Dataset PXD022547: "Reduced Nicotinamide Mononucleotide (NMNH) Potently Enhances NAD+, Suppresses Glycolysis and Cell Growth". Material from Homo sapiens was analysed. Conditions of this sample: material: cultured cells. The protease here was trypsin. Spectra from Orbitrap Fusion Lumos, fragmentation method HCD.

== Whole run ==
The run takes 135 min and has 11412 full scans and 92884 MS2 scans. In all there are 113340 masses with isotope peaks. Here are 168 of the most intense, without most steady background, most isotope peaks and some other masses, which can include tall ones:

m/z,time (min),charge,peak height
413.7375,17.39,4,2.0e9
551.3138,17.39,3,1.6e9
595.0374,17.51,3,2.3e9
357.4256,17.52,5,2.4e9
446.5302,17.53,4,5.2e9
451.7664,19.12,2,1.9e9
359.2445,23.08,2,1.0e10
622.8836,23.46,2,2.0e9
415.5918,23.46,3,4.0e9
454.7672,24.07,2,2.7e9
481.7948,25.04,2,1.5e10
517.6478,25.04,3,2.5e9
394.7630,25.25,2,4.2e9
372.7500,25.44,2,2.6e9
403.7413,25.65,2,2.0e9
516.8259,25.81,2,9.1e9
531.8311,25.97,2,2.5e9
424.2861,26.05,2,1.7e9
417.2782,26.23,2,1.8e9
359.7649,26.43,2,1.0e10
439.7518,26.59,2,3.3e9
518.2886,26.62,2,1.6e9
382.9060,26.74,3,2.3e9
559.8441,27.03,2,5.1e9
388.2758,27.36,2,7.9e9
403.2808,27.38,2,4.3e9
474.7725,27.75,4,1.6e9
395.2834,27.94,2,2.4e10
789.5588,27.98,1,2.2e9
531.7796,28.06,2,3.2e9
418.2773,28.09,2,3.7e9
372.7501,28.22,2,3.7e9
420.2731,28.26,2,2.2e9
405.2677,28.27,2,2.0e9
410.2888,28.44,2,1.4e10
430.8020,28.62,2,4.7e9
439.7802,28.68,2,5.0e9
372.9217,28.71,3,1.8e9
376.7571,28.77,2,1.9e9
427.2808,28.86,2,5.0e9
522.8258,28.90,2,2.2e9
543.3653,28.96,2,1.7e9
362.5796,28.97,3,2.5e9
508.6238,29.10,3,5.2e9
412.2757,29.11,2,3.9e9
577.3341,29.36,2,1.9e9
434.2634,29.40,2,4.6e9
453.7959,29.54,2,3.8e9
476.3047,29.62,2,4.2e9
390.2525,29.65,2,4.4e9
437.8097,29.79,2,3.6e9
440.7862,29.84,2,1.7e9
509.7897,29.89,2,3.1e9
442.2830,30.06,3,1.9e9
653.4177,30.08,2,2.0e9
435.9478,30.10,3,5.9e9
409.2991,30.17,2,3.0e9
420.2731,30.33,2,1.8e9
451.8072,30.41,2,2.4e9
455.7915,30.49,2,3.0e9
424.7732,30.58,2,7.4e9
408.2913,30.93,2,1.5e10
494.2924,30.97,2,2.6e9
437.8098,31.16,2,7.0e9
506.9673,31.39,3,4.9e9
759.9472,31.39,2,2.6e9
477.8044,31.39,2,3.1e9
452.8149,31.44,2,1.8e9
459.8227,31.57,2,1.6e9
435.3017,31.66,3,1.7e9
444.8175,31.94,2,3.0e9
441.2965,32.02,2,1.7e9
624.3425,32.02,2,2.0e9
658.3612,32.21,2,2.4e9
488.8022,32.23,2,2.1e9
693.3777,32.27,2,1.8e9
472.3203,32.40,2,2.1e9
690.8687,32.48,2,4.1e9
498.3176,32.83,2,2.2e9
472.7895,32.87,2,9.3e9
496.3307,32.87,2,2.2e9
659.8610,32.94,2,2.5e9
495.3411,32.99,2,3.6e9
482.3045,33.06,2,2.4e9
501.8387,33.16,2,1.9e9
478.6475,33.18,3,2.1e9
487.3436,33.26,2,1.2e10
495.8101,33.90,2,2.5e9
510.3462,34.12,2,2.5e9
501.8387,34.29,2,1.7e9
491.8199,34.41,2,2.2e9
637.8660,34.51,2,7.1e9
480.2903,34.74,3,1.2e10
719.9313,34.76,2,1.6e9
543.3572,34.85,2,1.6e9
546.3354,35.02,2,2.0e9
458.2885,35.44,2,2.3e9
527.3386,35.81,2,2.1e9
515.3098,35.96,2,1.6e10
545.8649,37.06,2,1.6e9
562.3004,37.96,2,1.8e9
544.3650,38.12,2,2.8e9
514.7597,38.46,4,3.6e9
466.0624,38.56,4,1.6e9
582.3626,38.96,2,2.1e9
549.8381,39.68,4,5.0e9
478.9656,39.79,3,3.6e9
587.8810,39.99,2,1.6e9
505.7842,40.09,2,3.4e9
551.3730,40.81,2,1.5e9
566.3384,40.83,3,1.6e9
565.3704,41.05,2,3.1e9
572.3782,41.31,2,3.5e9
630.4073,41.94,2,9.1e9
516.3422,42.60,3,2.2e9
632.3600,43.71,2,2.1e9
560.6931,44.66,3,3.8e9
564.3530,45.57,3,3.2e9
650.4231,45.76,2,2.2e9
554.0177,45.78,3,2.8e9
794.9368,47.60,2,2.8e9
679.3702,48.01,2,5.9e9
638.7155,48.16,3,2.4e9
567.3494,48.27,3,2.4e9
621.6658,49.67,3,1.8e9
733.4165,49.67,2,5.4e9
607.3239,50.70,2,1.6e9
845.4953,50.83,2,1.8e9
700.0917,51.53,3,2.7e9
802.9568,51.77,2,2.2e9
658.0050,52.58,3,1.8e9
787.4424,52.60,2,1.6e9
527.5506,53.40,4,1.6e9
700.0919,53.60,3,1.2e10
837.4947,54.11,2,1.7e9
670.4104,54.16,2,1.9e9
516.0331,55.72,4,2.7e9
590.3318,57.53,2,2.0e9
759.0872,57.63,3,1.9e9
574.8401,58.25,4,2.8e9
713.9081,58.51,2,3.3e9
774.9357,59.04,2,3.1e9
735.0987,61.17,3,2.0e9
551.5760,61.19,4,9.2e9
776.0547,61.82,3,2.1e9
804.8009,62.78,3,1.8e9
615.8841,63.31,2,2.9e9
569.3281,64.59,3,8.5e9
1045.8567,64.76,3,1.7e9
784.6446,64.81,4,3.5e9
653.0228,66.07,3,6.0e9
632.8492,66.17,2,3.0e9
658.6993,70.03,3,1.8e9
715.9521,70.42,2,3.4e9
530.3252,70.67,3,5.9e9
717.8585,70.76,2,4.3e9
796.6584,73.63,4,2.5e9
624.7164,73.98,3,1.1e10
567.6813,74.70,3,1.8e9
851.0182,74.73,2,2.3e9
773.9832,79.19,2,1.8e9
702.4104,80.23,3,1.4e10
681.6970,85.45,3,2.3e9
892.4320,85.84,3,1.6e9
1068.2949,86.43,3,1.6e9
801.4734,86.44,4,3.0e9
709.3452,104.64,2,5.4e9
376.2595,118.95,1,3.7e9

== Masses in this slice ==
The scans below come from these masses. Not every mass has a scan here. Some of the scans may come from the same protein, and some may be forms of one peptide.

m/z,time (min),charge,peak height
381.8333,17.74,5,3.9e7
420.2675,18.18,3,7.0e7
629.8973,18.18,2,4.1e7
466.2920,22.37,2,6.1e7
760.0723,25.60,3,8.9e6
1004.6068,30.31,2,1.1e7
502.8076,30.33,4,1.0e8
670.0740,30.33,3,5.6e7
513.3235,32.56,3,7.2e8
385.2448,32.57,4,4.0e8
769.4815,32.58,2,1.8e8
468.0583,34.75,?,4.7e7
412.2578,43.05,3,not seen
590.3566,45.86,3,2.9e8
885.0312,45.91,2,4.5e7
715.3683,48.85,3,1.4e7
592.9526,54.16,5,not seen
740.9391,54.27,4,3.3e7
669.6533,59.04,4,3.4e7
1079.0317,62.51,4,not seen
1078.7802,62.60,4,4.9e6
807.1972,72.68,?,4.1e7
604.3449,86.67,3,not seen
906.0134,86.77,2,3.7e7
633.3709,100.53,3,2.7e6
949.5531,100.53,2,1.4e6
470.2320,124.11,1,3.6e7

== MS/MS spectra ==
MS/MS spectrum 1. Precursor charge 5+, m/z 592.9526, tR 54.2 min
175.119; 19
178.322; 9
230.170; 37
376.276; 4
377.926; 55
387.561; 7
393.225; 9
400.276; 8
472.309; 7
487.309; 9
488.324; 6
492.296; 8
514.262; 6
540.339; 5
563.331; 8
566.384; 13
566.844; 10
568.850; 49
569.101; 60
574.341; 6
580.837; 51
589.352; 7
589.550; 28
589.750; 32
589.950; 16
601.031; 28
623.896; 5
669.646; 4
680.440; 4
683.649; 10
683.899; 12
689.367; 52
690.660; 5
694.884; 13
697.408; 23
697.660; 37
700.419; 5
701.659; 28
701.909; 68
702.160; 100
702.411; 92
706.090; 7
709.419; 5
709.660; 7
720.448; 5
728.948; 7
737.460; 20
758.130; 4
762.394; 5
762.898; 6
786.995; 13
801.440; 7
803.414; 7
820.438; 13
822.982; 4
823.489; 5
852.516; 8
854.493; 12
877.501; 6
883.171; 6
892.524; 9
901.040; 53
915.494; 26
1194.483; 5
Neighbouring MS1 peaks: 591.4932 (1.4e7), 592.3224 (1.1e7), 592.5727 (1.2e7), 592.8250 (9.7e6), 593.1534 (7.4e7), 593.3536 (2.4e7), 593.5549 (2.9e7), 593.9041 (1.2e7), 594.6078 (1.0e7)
Peptide call: [+229.1629]-GLSSDNK[+229.1629]PMVNLDK[+229.1629]LK[+229.1629]ER (confidence 0.99)
Source protein: SAP domain-containing ribonucleoprotein (SARNP, P82979)
Marked peaks: 175.119 (y1), 230.170 (intact tag), 377.926 (y5+++), 400.276 (b2), 487.309 (b3), 566.384 (y5++), 574.341 (b4), 580.837 (b7++), 589.352 (p-H2O^5), 589.550 (p-NH3^5), 589.750 (p-NH3^5 M+1), 589.950 (p-NH3^5 M+2), 601.031 (y11+++), 623.896 (y6++), 680.440 (y7++), 689.367 (b5), 694.884 (b9++), 700.419 (NLDK[+229.1629] internal), 728.948 (y8-NH3++), 737.460 (y8++), 758.130 (y13+++), 786.995 (y9++), 801.440 (b11++), 803.414 (b6), 852.516 (y10++), 854.493 (y16+++), 892.524 (y11-NH3++), 901.040 (y11++), 915.494 (b13++)

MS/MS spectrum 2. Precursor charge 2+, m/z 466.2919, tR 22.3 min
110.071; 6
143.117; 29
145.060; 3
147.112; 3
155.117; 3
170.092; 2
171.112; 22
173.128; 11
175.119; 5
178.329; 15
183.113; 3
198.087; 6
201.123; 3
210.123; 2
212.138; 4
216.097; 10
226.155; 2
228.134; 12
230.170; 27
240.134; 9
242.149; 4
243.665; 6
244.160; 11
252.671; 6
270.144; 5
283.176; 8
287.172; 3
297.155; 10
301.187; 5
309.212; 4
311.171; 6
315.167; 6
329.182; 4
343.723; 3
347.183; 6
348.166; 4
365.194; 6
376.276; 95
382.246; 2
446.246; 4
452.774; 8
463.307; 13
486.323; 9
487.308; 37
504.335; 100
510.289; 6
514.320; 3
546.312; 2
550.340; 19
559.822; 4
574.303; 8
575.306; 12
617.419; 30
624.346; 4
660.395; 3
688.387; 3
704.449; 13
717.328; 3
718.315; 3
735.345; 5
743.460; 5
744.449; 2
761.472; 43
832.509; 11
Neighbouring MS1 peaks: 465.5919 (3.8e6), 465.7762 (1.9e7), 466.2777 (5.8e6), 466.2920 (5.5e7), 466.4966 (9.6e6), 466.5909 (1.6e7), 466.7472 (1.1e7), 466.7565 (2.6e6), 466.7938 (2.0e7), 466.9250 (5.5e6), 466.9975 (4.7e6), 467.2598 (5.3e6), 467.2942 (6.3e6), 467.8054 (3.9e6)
Peptide call: VAGSLQK[+229.1629] (confidence 0.99)
Source protein: Charged multivesicular body protein 3 (CHMP3, Q9Y3E7)
Marked peaks: 143.117 (a2), 145.060 (GS internal), 171.112 (b2), 173.128 (SL-CO internal), 183.113 (SL-H2O internal), 198.087 (AGS-H2O internal), 201.123 (SL internal), 210.123 (b3-H2O), 216.097 (AGS internal), 228.134 (b3), 230.170 (intact tag), 242.149 (LQ internal), 287.172 (a4), 297.155 (b4-H2O), 311.171 (SLQ-H2O internal), 315.167 (b4), 329.182 (SLQ internal), 343.723 (y4-H2O++), 376.276 (y1), 486.323 (y2-H2O), 487.308 (y2-NH3), 504.335 (y2), 617.419 (y3), 704.449 (y4), 743.460 (y5-H2O), 744.449 (y5-NH3), 761.472 (y5), 832.509 (y6)

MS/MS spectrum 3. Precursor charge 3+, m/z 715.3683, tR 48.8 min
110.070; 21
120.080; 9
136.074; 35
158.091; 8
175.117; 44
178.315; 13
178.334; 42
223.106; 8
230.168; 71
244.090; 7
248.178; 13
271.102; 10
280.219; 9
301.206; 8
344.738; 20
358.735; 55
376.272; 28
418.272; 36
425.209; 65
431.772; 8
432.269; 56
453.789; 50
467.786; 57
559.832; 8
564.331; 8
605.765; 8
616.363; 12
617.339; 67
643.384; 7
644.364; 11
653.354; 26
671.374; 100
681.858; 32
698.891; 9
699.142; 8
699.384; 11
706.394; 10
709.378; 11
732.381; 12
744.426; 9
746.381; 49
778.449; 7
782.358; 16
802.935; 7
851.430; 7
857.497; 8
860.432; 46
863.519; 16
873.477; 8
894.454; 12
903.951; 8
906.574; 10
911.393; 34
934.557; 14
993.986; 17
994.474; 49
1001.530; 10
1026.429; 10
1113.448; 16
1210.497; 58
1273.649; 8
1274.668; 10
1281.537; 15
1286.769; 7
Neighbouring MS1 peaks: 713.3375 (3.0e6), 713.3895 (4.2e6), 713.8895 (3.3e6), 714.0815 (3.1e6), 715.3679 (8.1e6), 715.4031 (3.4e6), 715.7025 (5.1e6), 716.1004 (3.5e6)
Peptide call: [+229.1629]-K[+229.1629]EFAPSDEELDSYR (confidence 0.99)
Source protein: Sperm-associated antigen 7 (SPAG7, O75391)
Marked peaks: 120.080 (imm. F), 136.074 (imm. Y), 158.091 (y1-NH3), 175.117 (y1), 230.168 (intact tag), 358.735 (b2++), 425.209 (y3), 432.269 (b3++), 467.786 (b4++), 559.832 (b6++), 605.765 (y10++), 617.339 (b7++), 681.858 (b8++), 746.381 (b9++), 782.358 (y6), 802.935 (b10++), 851.430 (b11-H2O++), 860.432 (b11++), 863.519 (b3), 903.951 (b12++), 906.574 (a4), 911.393 (y7), 934.557 (b4), 1026.429 (y8), 1113.448 (y9), 1210.497 (y10), 1281.537 (y11)

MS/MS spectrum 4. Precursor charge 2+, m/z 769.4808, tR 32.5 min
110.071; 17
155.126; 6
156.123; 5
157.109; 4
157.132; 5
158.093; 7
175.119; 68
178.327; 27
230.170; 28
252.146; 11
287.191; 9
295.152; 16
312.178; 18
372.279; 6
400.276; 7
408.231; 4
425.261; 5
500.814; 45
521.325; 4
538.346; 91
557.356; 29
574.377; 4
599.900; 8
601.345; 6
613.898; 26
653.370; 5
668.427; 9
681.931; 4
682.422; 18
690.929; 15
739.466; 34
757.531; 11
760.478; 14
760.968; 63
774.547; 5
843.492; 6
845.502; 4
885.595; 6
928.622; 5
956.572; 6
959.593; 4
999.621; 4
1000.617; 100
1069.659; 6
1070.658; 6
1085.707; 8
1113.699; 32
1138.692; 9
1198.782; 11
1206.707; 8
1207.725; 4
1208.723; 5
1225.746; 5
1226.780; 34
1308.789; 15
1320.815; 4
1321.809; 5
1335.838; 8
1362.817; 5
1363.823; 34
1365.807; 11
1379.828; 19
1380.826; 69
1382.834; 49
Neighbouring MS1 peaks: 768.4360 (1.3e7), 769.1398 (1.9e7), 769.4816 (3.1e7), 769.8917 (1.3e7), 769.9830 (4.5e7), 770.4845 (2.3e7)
Peptide call: [+229.1629]-GIK[+229.1629]QDLIHR (confidence 0.99)
Source protein: SAP domain-containing ribonucleoprotein (SARNP, P82979)
Marked peaks: 110.071 (imm. H), 157.109 (y1-H2O), 158.093 (y1-NH3), 175.119 (y1), 230.170 (intact tag), 287.191 (b1), 295.152 (y2-NH3), 312.178 (y2), 372.279 (a2), 400.276 (b2), 408.231 (y3-NH3), 425.261 (y3), 500.814 (b5++), 521.325 (y4-NH3), 538.346 (y4), 557.356 (b6++), 613.898 (b7++), 653.370 (y5), 682.422 (b8++), 757.531 (b3), 760.478 (p-H2O++), 760.968 (p-NH3++), 885.595 (b4), 1000.617 (b5), 1085.707 (a6), 1113.699 (b6), 1138.692 (y7), 1226.780 (b7)

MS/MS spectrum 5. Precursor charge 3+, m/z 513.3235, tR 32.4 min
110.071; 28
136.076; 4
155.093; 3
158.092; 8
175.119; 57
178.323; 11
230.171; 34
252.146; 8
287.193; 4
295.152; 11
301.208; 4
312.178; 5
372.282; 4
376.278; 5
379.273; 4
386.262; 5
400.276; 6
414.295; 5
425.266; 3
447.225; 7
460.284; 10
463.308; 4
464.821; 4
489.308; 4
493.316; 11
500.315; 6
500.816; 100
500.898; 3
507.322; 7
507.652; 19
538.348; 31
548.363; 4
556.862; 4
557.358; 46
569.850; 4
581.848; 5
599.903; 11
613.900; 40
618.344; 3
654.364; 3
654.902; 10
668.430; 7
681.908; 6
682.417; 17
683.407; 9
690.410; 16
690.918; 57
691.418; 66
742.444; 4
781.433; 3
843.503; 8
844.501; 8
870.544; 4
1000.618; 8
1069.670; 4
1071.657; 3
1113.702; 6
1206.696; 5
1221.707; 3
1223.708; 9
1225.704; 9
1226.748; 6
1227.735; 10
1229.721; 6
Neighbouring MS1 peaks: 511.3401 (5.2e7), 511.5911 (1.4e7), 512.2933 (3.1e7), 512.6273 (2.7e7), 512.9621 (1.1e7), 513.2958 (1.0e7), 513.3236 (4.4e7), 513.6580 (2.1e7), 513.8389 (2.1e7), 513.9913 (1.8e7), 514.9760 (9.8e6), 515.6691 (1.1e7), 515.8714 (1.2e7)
Same neutral mass as scan 4, in a different charge state and at about the same time. Shared peaks include scan 4's b5++, b6, b6++, b7++, y1, y2, y3 and y4.
Peptide call: [+229.1629]-GIK[+229.1629]QDLIHR (confidence 0.99)
Source protein: SAP domain-containing ribonucleoprotein (SARNP, P82979)
Marked peaks: 110.071 (imm. H), 158.092 (y1-NH3), 175.119 (y1), 230.171 (intact tag), 287.193 (b1), 295.152 (y2-NH3), 312.178 (y2), 372.282 (a2), 379.273 (b3++), 400.276 (b2), 425.266 (y3), 500.816 (b5++), 507.322 (p-H2O+++), 507.652 (p-NH3+++), 538.348 (y4), 557.358 (b6++), 569.850 (y7++), 613.900 (b7++), 781.433 (y6), 1000.618 (b5), 1113.702 (b6)

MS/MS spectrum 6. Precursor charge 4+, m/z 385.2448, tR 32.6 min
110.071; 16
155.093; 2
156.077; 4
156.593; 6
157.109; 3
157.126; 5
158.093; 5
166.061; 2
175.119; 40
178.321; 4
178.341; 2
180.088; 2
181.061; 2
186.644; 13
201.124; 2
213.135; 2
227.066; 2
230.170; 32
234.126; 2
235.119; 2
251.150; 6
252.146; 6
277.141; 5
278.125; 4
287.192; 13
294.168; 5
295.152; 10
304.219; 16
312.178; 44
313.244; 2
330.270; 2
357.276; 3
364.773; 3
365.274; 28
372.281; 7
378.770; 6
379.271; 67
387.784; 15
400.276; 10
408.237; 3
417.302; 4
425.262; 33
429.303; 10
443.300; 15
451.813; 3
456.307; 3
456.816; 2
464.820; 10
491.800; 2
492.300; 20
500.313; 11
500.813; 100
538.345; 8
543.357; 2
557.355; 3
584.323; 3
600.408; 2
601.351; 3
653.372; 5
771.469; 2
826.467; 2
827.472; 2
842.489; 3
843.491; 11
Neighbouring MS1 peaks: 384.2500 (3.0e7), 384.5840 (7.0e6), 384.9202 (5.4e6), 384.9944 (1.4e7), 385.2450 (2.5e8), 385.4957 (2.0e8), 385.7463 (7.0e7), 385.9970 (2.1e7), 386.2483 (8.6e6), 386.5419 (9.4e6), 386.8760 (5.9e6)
The same neutral mass as scan 5, at another charge and at about the same time. The peaks in common include that scan's b2, b3++, b5++, b6++, y1, y2, y3 and y4.
Peptide call: [+229.1629]-GIK[+229.1629]QDLIHR (confidence 0.99)
Source protein: SAP domain-containing ribonucleoprotein (SARNP, P82979)
Marked peaks: 110.071 (imm. H), 156.593 (y2++), 157.109 (y1-H2O), 158.093 (y1-NH3), 175.119 (y1), 213.135 (y3++), 230.170 (intact tag), 251.150 (IH internal), 287.192 (b1), 294.168 (y2-H2O), 295.152 (y2-NH3), 312.178 (y2), 372.281 (a2), 379.271 (b3++), 400.276 (b2), 408.237 (y3-NH3), 425.262 (y3), 443.300 (b4++), 492.300 (b5-NH3++), 500.813 (b5++), 538.345 (y4), 557.355 (b6++), 601.351 (K[+229.1629]QD internal), 653.372 (y5)

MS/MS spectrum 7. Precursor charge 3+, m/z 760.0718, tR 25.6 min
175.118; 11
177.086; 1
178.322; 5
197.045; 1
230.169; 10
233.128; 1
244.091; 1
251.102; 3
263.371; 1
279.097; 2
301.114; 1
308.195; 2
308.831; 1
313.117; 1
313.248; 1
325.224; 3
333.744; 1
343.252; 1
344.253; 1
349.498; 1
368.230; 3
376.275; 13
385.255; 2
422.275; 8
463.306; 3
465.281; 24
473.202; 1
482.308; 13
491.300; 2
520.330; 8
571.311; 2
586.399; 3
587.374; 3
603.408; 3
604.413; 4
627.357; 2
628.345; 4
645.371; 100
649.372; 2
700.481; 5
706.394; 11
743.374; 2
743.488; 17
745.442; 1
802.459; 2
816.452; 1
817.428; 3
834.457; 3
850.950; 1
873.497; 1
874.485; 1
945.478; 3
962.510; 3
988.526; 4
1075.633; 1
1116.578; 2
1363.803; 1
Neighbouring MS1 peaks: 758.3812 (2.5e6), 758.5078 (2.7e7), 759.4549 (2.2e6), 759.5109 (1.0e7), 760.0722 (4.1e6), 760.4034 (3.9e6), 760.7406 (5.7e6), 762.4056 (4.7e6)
Peptide call: TQK[+229.1629]TGGADQSLQQGEGSK[+229.1629] (confidence 0.99)
Source protein: Signal recognition particle 19 kDa protein (SRP19, P09132)
Marked peaks: 230.169 (intact tag), 376.275 (y1), 463.306 (y2), 520.330 (y3), 587.374 (b3), 649.372 (y4), 706.394 (y5), 745.442 (b5), 802.459 (b6), 816.452 (y6-H2O), 817.428 (y6-NH3), 834.457 (y6), 873.497 (b7), 945.478 (y7-NH3), 962.510 (y7), 988.526 (b8), 1116.578 (b9)

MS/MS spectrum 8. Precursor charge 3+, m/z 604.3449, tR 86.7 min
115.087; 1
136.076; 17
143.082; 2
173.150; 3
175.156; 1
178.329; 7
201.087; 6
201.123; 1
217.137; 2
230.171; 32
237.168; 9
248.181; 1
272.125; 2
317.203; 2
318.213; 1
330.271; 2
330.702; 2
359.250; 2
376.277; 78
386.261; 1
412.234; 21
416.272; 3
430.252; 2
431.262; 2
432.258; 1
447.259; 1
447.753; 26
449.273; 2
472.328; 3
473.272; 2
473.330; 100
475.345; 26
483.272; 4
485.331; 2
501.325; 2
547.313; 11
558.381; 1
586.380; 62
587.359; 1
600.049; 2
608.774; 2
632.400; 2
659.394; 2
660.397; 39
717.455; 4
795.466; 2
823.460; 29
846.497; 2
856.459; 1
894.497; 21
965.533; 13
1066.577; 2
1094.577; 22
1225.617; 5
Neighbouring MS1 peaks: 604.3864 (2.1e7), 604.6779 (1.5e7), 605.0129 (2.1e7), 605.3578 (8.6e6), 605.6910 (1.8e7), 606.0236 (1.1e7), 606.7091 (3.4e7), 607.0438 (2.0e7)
Peptide call: [+229.1629]-SVMLYAAEMIPK[+229.1629] (confidence 0.99)
Source protein: Signal recognition particle 19 kDa protein (SRP19, P09132)
Marked peaks: 115.087 (AA-CO internal), 136.076 (imm. Y), 143.082 (AA internal), 201.087 (AE internal), 230.171 (intact tag), 237.168 (y2++), 272.125 (AAE internal), 317.203 (b1), 359.250 (y1-NH3), 376.277 (y1), 416.272 (b2), 473.330 (y2), 547.313 (b3), 632.400 (a4), 660.397 (b4), 717.455 (y4), 795.466 (a5), 823.460 (b5), 846.497 (y5), 894.497 (b6), 965.533 (b7), 1066.577 (a8), 1094.577 (b8), 1225.617 (b9)

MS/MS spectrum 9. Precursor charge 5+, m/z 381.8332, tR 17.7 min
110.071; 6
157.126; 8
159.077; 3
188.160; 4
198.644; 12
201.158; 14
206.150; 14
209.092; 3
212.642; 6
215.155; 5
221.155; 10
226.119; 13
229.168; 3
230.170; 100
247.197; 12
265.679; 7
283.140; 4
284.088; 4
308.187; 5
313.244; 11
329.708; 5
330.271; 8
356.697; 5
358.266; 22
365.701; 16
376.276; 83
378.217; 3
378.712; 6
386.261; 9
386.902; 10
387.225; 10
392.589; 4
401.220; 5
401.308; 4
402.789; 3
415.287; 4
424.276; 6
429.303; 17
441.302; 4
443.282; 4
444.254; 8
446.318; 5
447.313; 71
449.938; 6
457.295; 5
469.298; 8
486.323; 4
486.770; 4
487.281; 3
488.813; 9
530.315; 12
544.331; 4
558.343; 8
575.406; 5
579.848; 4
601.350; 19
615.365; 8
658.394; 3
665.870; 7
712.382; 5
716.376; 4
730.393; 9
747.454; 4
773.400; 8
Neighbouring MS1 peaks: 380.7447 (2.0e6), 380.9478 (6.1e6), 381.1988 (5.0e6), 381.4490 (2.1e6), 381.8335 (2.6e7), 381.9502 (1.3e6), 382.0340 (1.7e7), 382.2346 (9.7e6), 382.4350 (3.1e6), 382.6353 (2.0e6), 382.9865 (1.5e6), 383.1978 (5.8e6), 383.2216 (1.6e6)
Peptide call: [+229.1629]-LEEEK[+229.1629]AQRSK[+229.1629] (confidence 0.30)
Source protein: Storkhead-box protein 2 (STOX2, Q9P2F5), if the peptide is right
Marked peaks: 230.170 (intact tag), 358.266 (y1-H2O), 376.276 (y1), 392.589 (y6+++), 544.331 (b5++), 579.848 (b6++), 601.350 (b3), 712.382 (b4-H2O), 730.393 (b4), 747.454 (y4)

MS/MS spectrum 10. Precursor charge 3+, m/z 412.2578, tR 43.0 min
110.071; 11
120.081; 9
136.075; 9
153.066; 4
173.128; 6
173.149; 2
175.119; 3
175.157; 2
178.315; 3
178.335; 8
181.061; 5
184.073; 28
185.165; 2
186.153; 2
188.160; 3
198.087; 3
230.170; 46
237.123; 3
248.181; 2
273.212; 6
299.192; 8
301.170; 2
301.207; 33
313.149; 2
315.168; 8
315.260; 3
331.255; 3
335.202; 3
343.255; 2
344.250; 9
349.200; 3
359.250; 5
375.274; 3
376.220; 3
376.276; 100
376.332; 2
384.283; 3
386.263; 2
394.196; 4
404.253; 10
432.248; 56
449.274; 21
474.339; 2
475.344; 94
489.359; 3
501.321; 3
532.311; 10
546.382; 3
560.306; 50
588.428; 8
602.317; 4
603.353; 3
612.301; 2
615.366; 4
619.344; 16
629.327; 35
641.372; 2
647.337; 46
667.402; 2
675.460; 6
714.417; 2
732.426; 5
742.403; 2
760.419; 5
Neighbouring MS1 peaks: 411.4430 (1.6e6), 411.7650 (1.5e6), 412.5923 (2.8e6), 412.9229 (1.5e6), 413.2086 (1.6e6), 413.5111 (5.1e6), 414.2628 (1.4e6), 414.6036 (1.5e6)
Peptide call: [+229.1629]-AMQSLVK[+229.1629] (confidence 0.98)
Source protein: Charged multivesicular body protein 3 (CHMP3, Q9Y3E7)
Marked peaks: 230.170 (intact tag), 273.212 (a1), 301.207 (b1), 359.250 (y1-NH3), 376.276 (y1), 404.253 (a2), 432.248 (b2), 475.344 (y2), 532.311 (a3), 560.306 (b3), 588.428 (y3), 619.344 (a4), 629.327 (b4-H2O), 647.337 (b4), 675.460 (y4), 732.426 (a5), 760.419 (b5)

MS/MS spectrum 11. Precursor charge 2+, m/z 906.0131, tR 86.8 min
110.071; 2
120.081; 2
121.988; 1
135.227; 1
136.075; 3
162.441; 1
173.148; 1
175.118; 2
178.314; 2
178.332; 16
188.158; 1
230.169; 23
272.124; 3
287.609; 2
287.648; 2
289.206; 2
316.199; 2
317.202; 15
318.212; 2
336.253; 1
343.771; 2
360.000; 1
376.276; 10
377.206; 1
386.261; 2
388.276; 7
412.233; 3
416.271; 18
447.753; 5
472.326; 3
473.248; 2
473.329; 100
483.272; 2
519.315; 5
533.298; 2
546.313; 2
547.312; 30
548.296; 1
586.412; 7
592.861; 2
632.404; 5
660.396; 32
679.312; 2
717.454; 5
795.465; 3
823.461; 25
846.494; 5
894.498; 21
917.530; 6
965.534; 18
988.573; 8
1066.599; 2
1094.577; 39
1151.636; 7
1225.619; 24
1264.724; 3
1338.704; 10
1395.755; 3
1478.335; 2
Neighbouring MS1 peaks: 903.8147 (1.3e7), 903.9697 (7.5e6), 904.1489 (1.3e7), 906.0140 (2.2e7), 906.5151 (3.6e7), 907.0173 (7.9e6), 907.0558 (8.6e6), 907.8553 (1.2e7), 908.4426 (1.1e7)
The same neutral mass as scan 8, at another charge and at about the same time. Recurring here: scan 8's b6, b7, b8, b9, y1, y2, y4 and y5.
Peptide call: [+229.1629]-SVMLYAAEMIPK[+229.1629] (confidence 0.99)
Source protein: Signal recognition particle 19 kDa protein (SRP19, P09132)
Marked peaks: 136.075 (imm. Y), 230.169 (intact tag), 272.124 (AAE internal), 289.206 (a1), 317.202 (b1), 376.276 (y1), 388.276 (a2), 416.271 (b2), 473.329 (y2), 519.315 (a3), 547.312 (b3), 586.412 (y3), 632.404 (a4), 660.396 (b4), 717.454 (y4), 795.465 (a5), 823.461 (b5), 846.494 (y5), 894.498 (b6), 917.530 (y6), 965.534 (b7), 988.573 (y7), 1094.577 (b8), 1151.636 (y8), 1225.619 (b9), 1264.724 (y9), 1338.704 (b10), 1395.755 (y10)

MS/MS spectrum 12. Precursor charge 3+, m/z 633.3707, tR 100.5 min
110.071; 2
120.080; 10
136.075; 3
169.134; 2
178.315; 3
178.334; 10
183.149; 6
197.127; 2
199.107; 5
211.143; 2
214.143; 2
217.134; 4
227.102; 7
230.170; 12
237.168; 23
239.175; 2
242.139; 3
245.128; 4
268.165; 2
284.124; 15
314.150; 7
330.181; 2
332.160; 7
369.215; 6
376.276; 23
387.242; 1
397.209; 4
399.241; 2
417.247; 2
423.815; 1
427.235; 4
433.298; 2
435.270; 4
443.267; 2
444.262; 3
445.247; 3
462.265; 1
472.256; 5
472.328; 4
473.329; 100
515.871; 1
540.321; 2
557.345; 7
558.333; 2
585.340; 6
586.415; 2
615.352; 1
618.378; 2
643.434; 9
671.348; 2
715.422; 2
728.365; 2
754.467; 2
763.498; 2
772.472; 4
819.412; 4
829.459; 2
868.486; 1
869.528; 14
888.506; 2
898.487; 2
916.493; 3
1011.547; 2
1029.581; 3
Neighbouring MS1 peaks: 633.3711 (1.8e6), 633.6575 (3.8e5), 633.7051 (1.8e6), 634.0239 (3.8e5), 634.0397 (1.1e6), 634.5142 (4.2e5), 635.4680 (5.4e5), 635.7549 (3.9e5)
Peptide call: IGFGPIPFSLPEGLPK[+229.1629] (confidence 0.99)
Source protein: Neurofilament heavy polypeptide (NEFH, P12036)
Marked peaks: 120.080 (imm. F), 183.149 (PI-CO internal), 199.107 (PE-CO internal), 211.143 (PI internal), 217.134 (PF-CO internal), 227.102 (PE internal), 230.170 (intact tag), 237.168 (y2++), 245.128 (PF internal), 268.165 (GPI internal), 284.124 (PEG internal), 314.150 (PFS-H2O internal), 332.160 (PFS internal), 376.276 (y1), 397.209 (LPEG internal), 435.270 (y6++), 444.262 (a5), 445.247 (IPFS internal), 472.256 (b5), 473.329 (y2), 557.345 (a6), 585.340 (b6), 586.415 (y3), 643.434 (y4), 754.467 (y5-H2O), 772.472 (y5), 829.459 (b8), 869.528 (y6), 898.487 (b9-H2O), 916.493 (b9), 1029.581 (b10)

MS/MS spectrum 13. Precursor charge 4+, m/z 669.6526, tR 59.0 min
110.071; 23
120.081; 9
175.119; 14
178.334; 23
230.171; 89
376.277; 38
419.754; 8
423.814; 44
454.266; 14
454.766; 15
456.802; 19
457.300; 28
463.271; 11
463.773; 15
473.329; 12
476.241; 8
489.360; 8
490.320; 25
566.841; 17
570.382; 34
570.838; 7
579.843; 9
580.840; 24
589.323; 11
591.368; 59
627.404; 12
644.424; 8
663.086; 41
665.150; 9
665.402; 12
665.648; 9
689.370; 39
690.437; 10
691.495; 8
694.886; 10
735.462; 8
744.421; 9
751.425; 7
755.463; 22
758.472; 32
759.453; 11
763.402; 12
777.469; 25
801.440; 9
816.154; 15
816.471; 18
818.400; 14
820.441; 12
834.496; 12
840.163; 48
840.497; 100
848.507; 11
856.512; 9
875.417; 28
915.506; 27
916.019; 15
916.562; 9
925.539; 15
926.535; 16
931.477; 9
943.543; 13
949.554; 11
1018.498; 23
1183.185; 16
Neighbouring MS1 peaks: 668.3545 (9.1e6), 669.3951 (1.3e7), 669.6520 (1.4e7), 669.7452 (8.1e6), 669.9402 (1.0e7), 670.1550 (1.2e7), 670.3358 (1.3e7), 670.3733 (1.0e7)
Against scan 1, the neutral mass is about 285.15 Da lighter. Recurring here: scan 1's b5, b7++, b9++, b11++ and b13++. Moved by the same mass, divided by the ion's charge: scan 1's y5++ to 423.814 (y3++ here), y9++ to 644.424 (y7++ here), y11++ to 758.472 (y9++ here), y13+++ to 663.086 (y11+++ here), y16+++ to 759.453 (y14+++ here).
Peptide call: [+229.1629]-GLSSDNK[+229.1629]PMVNLDK[+229.1629]LK[+229.1629] (confidence 0.99)
Source protein: SAP domain-containing ribonucleoprotein (SARNP, P82979)
Marked peaks: 230.171 (intact tag), 376.277 (y1), 423.814 (y3++), 489.360 (y2), 580.840 (b7++), 644.424 (y7++), 663.086 (y11+++), 665.150 (p-H2O++++), 665.402 (p-NH3++++), 665.648 (p-NH3++++ M+1), 689.370 (b5), 694.886 (b9++), 744.421 (b10++), 758.472 (y9++), 759.453 (y14+++), 801.440 (b11++), 915.506 (b13++)

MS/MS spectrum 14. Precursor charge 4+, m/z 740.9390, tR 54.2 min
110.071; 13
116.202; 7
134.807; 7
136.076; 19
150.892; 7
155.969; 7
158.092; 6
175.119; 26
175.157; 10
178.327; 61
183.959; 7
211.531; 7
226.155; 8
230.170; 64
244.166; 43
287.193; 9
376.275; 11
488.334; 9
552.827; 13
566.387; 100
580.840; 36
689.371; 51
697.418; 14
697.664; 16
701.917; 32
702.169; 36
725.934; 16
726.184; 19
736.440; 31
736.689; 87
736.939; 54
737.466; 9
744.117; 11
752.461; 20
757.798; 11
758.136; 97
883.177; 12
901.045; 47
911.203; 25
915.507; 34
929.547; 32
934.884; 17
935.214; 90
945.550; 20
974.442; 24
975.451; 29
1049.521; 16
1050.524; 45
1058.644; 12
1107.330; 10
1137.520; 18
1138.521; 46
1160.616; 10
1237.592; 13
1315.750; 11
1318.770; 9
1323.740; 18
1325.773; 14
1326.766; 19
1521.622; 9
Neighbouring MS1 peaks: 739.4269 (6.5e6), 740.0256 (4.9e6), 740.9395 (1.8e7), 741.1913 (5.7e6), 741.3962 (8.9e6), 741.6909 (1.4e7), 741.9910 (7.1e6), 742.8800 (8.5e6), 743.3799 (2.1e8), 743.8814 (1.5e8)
Same neutral mass as scan 1, in a different charge state and at about the same time. The peaks in common include scan 1's b5, b7++, b13++, y1, y5++, y8++, y11++ and y13+++.
Peptide call: [+229.1629]-GLSSDNK[+229.1629]PMVNLDK[+229.1629]LK[+229.1629]ER (confidence 0.90)
Source protein: SAP domain-containing ribonucleoprotein (SARNP, P82979)
Marked peaks: 158.092 (y1-NH3), 175.119 (y1), 230.170 (intact tag), 287.193 (b1), 566.387 (y5++), 580.840 (b7++), 689.371 (b5), 736.440 (p-H2O++++), 736.689 (p-NH3++++), 736.939 (p-NH3++++ M+1), 737.466 (y8++), 758.136 (y13+++), 901.045 (y11++), 915.507 (b13++), 929.547 (b17+++)

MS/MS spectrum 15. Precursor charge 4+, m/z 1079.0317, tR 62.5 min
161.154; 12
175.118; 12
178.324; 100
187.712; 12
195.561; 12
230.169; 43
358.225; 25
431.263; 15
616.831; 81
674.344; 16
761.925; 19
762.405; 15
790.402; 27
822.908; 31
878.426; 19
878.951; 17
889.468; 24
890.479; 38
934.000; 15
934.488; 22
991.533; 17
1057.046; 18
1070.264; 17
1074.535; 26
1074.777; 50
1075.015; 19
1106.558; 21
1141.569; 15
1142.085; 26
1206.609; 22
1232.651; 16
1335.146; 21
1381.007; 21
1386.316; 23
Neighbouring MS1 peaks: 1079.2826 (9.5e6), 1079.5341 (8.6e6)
Peptide call: [+229.1629]-QTMAEVFEK[+229.1629]EQSIC[+57.0215]AAEEQPAEDGQGETNK[+229.1629]NR with an M+1 precursor (confidence 0.85)
Source protein: Translocation protein SEC63 homolog (SEC63, Q9UGP8)
Marked peaks: 175.118 (y1), 230.169 (intact tag), 358.225 (b1), 431.263 (y5++), 616.831 (y9++), 674.344 (y10++), 761.925 (b9++), 762.405 (a5), 790.402 (b5), 822.908 (y13++), 878.426 (y14-NH3++), 889.468 (b6), 890.479 (b11++), 934.000 (b12++), 1074.535 (p-NH3++++), 1074.777 (p-NH3++++ M+1), 1141.569 (b16++), 1232.651 (y9)

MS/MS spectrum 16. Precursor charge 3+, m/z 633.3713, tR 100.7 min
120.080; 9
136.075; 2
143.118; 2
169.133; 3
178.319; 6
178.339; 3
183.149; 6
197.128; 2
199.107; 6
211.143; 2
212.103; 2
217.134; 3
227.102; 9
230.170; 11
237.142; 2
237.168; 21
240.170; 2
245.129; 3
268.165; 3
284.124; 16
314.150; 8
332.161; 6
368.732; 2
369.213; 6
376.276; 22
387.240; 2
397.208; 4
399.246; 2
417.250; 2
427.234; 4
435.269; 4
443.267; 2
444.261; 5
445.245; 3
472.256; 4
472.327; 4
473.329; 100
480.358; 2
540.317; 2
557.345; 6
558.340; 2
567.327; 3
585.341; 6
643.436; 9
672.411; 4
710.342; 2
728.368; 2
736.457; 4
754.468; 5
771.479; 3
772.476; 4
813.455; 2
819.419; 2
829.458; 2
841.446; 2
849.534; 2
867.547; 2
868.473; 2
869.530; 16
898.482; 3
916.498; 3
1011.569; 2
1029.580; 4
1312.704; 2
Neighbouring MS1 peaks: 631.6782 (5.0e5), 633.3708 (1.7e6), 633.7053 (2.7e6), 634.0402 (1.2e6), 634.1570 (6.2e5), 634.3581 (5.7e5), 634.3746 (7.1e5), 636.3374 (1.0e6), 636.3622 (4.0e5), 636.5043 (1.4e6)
The same precursor as scan 12 and at about the same time. Recurring here: scan 12's b10, y1, y2, y2++, y4, y5, y6 and y6++.
Peptide call: IGFGPIPFSLPEGLPK[+229.1629] (confidence 0.99)
Source protein: Neurofilament heavy polypeptide (NEFH, P12036)
Marked peaks: 120.080 (imm. F), 143.118 (a2), 183.149 (PI-CO internal), 199.107 (PE-CO internal), 211.143 (PI internal), 217.134 (PF-CO internal), 227.102 (PE internal), 230.170 (intact tag), 237.168 (y2++), 245.129 (PF internal), 268.165 (GPI internal), 284.124 (PEG internal), 314.150 (PFS-H2O internal), 332.161 (PFS internal), 376.276 (y1), 397.208 (LPEG internal), 435.269 (y6++), 444.261 (a5), 445.245 (IPFS internal), 472.256 (b5), 473.329 (y2), 557.345 (a6), 567.327 (b6-H2O), 585.341 (b6), 643.436 (y4), 754.468 (y5-H2O), 772.476 (y5), 829.458 (b8), 869.530 (y6), 898.482 (b9-H2O), 916.498 (b9), 1011.569 (b10-H2O), 1029.580 (b10), 1312.704 (b13)

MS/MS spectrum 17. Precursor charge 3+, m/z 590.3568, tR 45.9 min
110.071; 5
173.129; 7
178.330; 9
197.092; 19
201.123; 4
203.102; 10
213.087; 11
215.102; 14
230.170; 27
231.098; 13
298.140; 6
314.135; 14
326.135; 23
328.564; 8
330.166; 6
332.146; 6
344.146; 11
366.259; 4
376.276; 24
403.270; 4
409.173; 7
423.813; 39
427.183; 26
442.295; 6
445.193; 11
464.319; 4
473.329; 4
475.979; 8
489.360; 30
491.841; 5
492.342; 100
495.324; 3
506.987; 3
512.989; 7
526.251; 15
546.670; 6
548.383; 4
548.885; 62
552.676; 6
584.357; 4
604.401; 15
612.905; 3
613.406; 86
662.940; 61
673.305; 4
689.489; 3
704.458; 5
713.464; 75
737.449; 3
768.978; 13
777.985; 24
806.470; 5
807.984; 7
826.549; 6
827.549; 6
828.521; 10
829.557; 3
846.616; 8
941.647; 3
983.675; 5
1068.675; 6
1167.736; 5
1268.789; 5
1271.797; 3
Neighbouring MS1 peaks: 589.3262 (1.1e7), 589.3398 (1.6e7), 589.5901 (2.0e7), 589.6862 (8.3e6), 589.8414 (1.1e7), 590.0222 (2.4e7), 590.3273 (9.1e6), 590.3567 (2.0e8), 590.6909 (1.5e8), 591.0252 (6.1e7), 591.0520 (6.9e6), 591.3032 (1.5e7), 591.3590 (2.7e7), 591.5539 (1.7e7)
Peptide call: [+42.0106]-ATETVELHK[+229.1629]LK[+229.1629] (confidence 0.99)
Source protein: SAP domain-containing ribonucleoprotein (SARNP, P82979)
Marked peaks: 110.071 (imm. H), 173.129 (TV-CO internal), 197.092 (b2-H2O), 201.123 (TV internal), 203.102 (TE-CO internal), 213.087 (TE-H2O internal), 215.102 (b2), 230.170 (intact tag), 231.098 (TE internal), 314.135 (TET-H2O internal), 326.135 (b3-H2O), 330.166 (ETV internal), 332.146 (TET internal), 344.146 (b3), 376.276 (y1), 423.813 (y3++), 427.183 (b4-H2O), 445.193 (b4), 475.979 (y8+++), 489.360 (y2), 492.342 (y4++), 495.324 (HK[+229.1629] internal), 526.251 (b5-H2O), 548.885 (y5++), 552.676 (y10+++), 584.357 (p-H2O+++), 604.401 (y6-H2O++), 613.406 (y6++), 662.940 (y7++), 673.305 (b6), 704.458 (y8-H2O++), 713.464 (y8++), 737.449 (ELHK[+229.1629] internal), 768.978 (y9-H2O++), 777.985 (y9++), 846.616 (y3), 983.675 (y4)

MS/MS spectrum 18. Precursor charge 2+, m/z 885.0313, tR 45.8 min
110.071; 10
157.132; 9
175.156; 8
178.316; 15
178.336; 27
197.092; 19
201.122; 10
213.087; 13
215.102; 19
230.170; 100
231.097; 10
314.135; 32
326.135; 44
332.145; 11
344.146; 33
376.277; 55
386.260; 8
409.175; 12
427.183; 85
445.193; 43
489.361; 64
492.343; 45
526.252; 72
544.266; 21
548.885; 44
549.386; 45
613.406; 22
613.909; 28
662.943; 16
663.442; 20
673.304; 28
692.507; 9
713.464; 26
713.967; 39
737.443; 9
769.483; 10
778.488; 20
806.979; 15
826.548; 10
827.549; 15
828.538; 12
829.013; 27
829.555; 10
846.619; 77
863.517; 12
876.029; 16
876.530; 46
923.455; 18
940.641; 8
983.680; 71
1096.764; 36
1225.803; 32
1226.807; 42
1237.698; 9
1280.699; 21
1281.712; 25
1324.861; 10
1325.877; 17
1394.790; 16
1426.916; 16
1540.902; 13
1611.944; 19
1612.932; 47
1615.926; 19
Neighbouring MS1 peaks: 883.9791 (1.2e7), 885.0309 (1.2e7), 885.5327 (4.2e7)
Same neutral mass as scan 17, at another charge and at about the same time. Recurring here: that scan's y1, y2, y3, y4, y5++, y6++, y7++ and y8++.
Peptide call: [+42.0106]-ATETVELHK[+229.1629]LK[+229.1629] (confidence 0.99)
Source protein: SAP domain-containing ribonucleoprotein (SARNP, P82979)
Marked peaks: 110.071 (imm. H), 197.092 (b2-H2O), 201.122 (TV internal), 213.087 (TE-H2O internal), 215.102 (b2), 230.170 (intact tag), 231.097 (TE internal), 314.135 (TET-H2O internal), 326.135 (b3-H2O), 332.145 (TET internal), 344.146 (b3), 376.277 (y1), 427.183 (b4-H2O), 445.193 (b4), 489.361 (y2), 526.252 (b5-H2O), 544.266 (b5), 548.885 (y5++), 549.386 (y5++ M+1), 613.406 (y6++), 613.909 (y6++ M+1), 662.943 (y7++), 663.442 (y7++ M+1), 673.304 (b6), 713.464 (y8++), 713.967 (y8++ M+1), 846.619 (y3), 876.029 (p-H2O++), 923.455 (b8), 983.680 (y4), 1096.764 (y5), 1225.803 (y6), 1226.807 (y6 M+1), 1280.699 (b9), 1281.712 (b9 M+1)

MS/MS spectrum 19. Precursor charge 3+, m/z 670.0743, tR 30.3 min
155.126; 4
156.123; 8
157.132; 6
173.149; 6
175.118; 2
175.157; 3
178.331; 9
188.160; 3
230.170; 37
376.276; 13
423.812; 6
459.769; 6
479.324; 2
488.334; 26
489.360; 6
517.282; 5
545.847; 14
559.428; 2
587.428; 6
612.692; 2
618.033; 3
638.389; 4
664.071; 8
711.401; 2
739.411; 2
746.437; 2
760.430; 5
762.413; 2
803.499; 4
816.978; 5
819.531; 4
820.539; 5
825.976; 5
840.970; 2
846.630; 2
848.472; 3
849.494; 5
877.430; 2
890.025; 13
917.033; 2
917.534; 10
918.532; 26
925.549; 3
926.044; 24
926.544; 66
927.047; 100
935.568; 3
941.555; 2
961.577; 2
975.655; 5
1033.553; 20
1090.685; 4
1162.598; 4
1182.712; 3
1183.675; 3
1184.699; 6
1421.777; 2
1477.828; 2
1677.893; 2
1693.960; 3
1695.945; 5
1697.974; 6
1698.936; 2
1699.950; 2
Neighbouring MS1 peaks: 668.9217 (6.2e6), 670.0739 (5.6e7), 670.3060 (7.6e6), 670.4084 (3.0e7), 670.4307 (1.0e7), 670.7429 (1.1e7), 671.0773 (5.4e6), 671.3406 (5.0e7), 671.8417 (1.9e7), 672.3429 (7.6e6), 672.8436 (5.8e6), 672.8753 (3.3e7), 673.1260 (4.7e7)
Peptide call: [+229.1629]-K[+229.1629]SEDDEK[+229.1629]LK[+229.1629] (confidence 0.99)
Source protein: SAP domain-containing ribonucleoprotein (SARNP, P82979)
Marked peaks: 230.170 (intact tag), 376.276 (y1), 423.812 (y3++), 459.769 (b4++), 479.324 (y4-H2O++), 488.334 (y4++), 489.360 (y2), 517.282 (b5++), 545.847 (y5++), 559.428 (a1), 587.428 (b1), 664.071 (p-H2O+++), 711.401 (y8++), 760.430 (b7++), 803.499 (b3), 816.978 (b8++), 918.532 (b4), 975.655 (y4), 1033.553 (b5), 1090.685 (y5), 1162.598 (b6), 1421.777 (y8)

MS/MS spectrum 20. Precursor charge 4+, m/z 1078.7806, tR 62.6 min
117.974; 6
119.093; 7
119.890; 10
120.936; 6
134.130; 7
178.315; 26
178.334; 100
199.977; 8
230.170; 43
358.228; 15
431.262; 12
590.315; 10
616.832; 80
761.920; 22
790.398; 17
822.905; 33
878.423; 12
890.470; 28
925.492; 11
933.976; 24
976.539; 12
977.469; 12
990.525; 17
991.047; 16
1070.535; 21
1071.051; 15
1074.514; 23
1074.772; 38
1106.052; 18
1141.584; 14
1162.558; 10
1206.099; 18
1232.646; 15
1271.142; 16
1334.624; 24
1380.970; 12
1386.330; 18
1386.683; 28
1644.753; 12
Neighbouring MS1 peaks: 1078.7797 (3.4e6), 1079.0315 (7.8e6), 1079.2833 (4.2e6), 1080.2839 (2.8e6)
Peptide call: [+229.1629]-QTMAEVFEK[+229.1629]EQSIC[+57.0215]AAEEQPAEDGQGETNK[+229.1629]NR (confidence 0.90)
Source protein: Translocation protein SEC63 homolog (SEC63, Q9UGP8)
Marked peaks: 230.170 (intact tag), 358.228 (b1), 431.262 (y5++), 590.315 (b3), 616.832 (y9++), 761.920 (b9++), 790.398 (b5), 822.905 (y13++), 878.423 (y14-NH3++), 890.470 (b11++), 925.492 (b12-NH3++), 933.976 (b12++), 990.525 (b13++), 1070.535 (b14++), 1074.514 (p-NH3++++), 1074.772 (p-NH3++++ M+1), 1106.052 (b15++), 1141.584 (b16++), 1206.099 (b17++), 1232.646 (y9)

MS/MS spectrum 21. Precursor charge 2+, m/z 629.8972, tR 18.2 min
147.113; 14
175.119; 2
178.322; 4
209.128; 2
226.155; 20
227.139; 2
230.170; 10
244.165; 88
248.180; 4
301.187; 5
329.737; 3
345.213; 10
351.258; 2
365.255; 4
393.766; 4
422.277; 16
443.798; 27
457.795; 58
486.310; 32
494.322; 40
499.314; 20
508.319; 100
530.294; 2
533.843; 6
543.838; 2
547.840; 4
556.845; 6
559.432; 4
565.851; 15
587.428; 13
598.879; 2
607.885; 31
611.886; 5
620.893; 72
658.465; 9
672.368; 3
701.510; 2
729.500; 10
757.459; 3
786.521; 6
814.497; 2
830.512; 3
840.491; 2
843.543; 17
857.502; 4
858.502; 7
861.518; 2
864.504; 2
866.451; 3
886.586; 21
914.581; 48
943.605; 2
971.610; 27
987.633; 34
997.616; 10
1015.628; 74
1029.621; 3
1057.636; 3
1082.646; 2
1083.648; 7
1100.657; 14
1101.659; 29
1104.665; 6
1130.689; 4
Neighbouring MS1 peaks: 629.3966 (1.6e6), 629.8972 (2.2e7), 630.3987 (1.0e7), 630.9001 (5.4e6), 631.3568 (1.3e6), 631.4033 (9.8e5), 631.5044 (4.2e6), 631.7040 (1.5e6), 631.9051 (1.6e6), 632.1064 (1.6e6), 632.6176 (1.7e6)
Peptide call: [+229.1629]-K[+229.1629]ADTLPR (confidence 0.95)
Source protein: Latent-transforming growth factor beta-binding protein 1 (LTBP1, Q14766)
Marked peaks: 175.119 (y1), 230.170 (intact tag), 559.432 (a1), 587.428 (b1), 620.893 (p-H2O++), 658.465 (b2), 672.368 (y6), 987.633 (b5)

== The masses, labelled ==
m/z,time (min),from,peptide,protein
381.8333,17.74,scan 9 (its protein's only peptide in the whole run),[+229.1629]-LEEEK[+229.1629]AQRSK[+229.1629] (only a guess),"STOX2, if the peptide is right (rests on one peptide)"
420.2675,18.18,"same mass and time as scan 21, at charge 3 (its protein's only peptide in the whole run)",[+229.1629]-K[+229.1629]ADTLPR,LTBP1 (rests on one peptide)
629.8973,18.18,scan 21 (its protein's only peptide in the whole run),[+229.1629]-K[+229.1629]ADTLPR,LTBP1 (rests on one peptide)
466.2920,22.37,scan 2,VAGSLQK[+229.1629],CHMP3
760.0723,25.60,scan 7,TQK[+229.1629]TGGADQSLQQGEGSK[+229.1629],SRP19
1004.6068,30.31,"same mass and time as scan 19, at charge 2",[+229.1629]-K[+229.1629]SEDDEK[+229.1629]LK[+229.1629],SARNP
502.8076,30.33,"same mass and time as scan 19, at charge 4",[+229.1629]-K[+229.1629]SEDDEK[+229.1629]LK[+229.1629],SARNP
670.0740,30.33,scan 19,[+229.1629]-K[+229.1629]SEDDEK[+229.1629]LK[+229.1629],SARNP
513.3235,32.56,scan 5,[+229.1629]-GIK[+229.1629]QDLIHR,SARNP
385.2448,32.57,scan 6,[+229.1629]-GIK[+229.1629]QDLIHR,SARNP
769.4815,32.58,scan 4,[+229.1629]-GIK[+229.1629]QDLIHR,SARNP
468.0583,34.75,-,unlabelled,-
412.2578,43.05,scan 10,[+229.1629]-AMQSLVK[+229.1629],CHMP3
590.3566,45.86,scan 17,[+42.0106]-ATETVELHK[+229.1629]LK[+229.1629],SARNP
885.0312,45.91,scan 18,[+42.0106]-ATETVELHK[+229.1629]LK[+229.1629],SARNP
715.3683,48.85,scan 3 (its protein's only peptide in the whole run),[+229.1629]-K[+229.1629]EFAPSDEELDSYR,SPAG7 (rests on one peptide)
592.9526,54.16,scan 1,[+229.1629]-GLSSDNK[+229.1629]PMVNLDK[+229.1629]LK[+229.1629]ER,SARNP
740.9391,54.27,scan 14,[+229.1629]-GLSSDNK[+229.1629]PMVNLDK[+229.1629]LK[+229.1629]ER,SARNP
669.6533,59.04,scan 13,[+229.1629]-GLSSDNK[+229.1629]PMVNLDK[+229.1629]LK[+229.1629],SARNP
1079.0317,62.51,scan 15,[+229.1629]-QTMAEVFEK[+229.1629]EQSIC[+57.0215]AAEEQPAEDGQGETNK[+229.1629]NR with an M+1 precursor,SEC63
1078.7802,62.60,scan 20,[+229.1629]-QTMAEVFEK[+229.1629]EQSIC[+57.0215]AAEEQPAEDGQGETNK[+229.1629]NR,SEC63
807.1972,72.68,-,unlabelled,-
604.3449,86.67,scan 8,[+229.1629]-SVMLYAAEMIPK[+229.1629],SRP19
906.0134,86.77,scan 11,[+229.1629]-SVMLYAAEMIPK[+229.1629],SRP19
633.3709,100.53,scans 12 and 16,IGFGPIPFSLPEGLPK[+229.1629],NEFH
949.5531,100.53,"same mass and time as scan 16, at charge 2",IGFGPIPFSLPEGLPK[+229.1629],NEFH
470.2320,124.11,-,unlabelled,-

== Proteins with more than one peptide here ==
- Scans 1, 4, 5, 6, 13, 14, 17, 18 and 19: 5 peptides of SAP domain-containing ribonucleoprotein (SARNP, P82979). These scans cover residues 2-12, 29-37, 136-153 and 167-175 of its 210 residues.
- Scans 2 and 10: 2 peptides of Charged multivesicular body protein 3 (CHMP3, Q9Y3E7). These scans cover residues 100-106 and 113-119 of its 222 residues.
- Scans 7, 8 and 11: 2 peptides of Signal recognition particle 19 kDa protein (SRP19, P09132). These scans cover residues 103-114 and 119-136 of its 144 residues.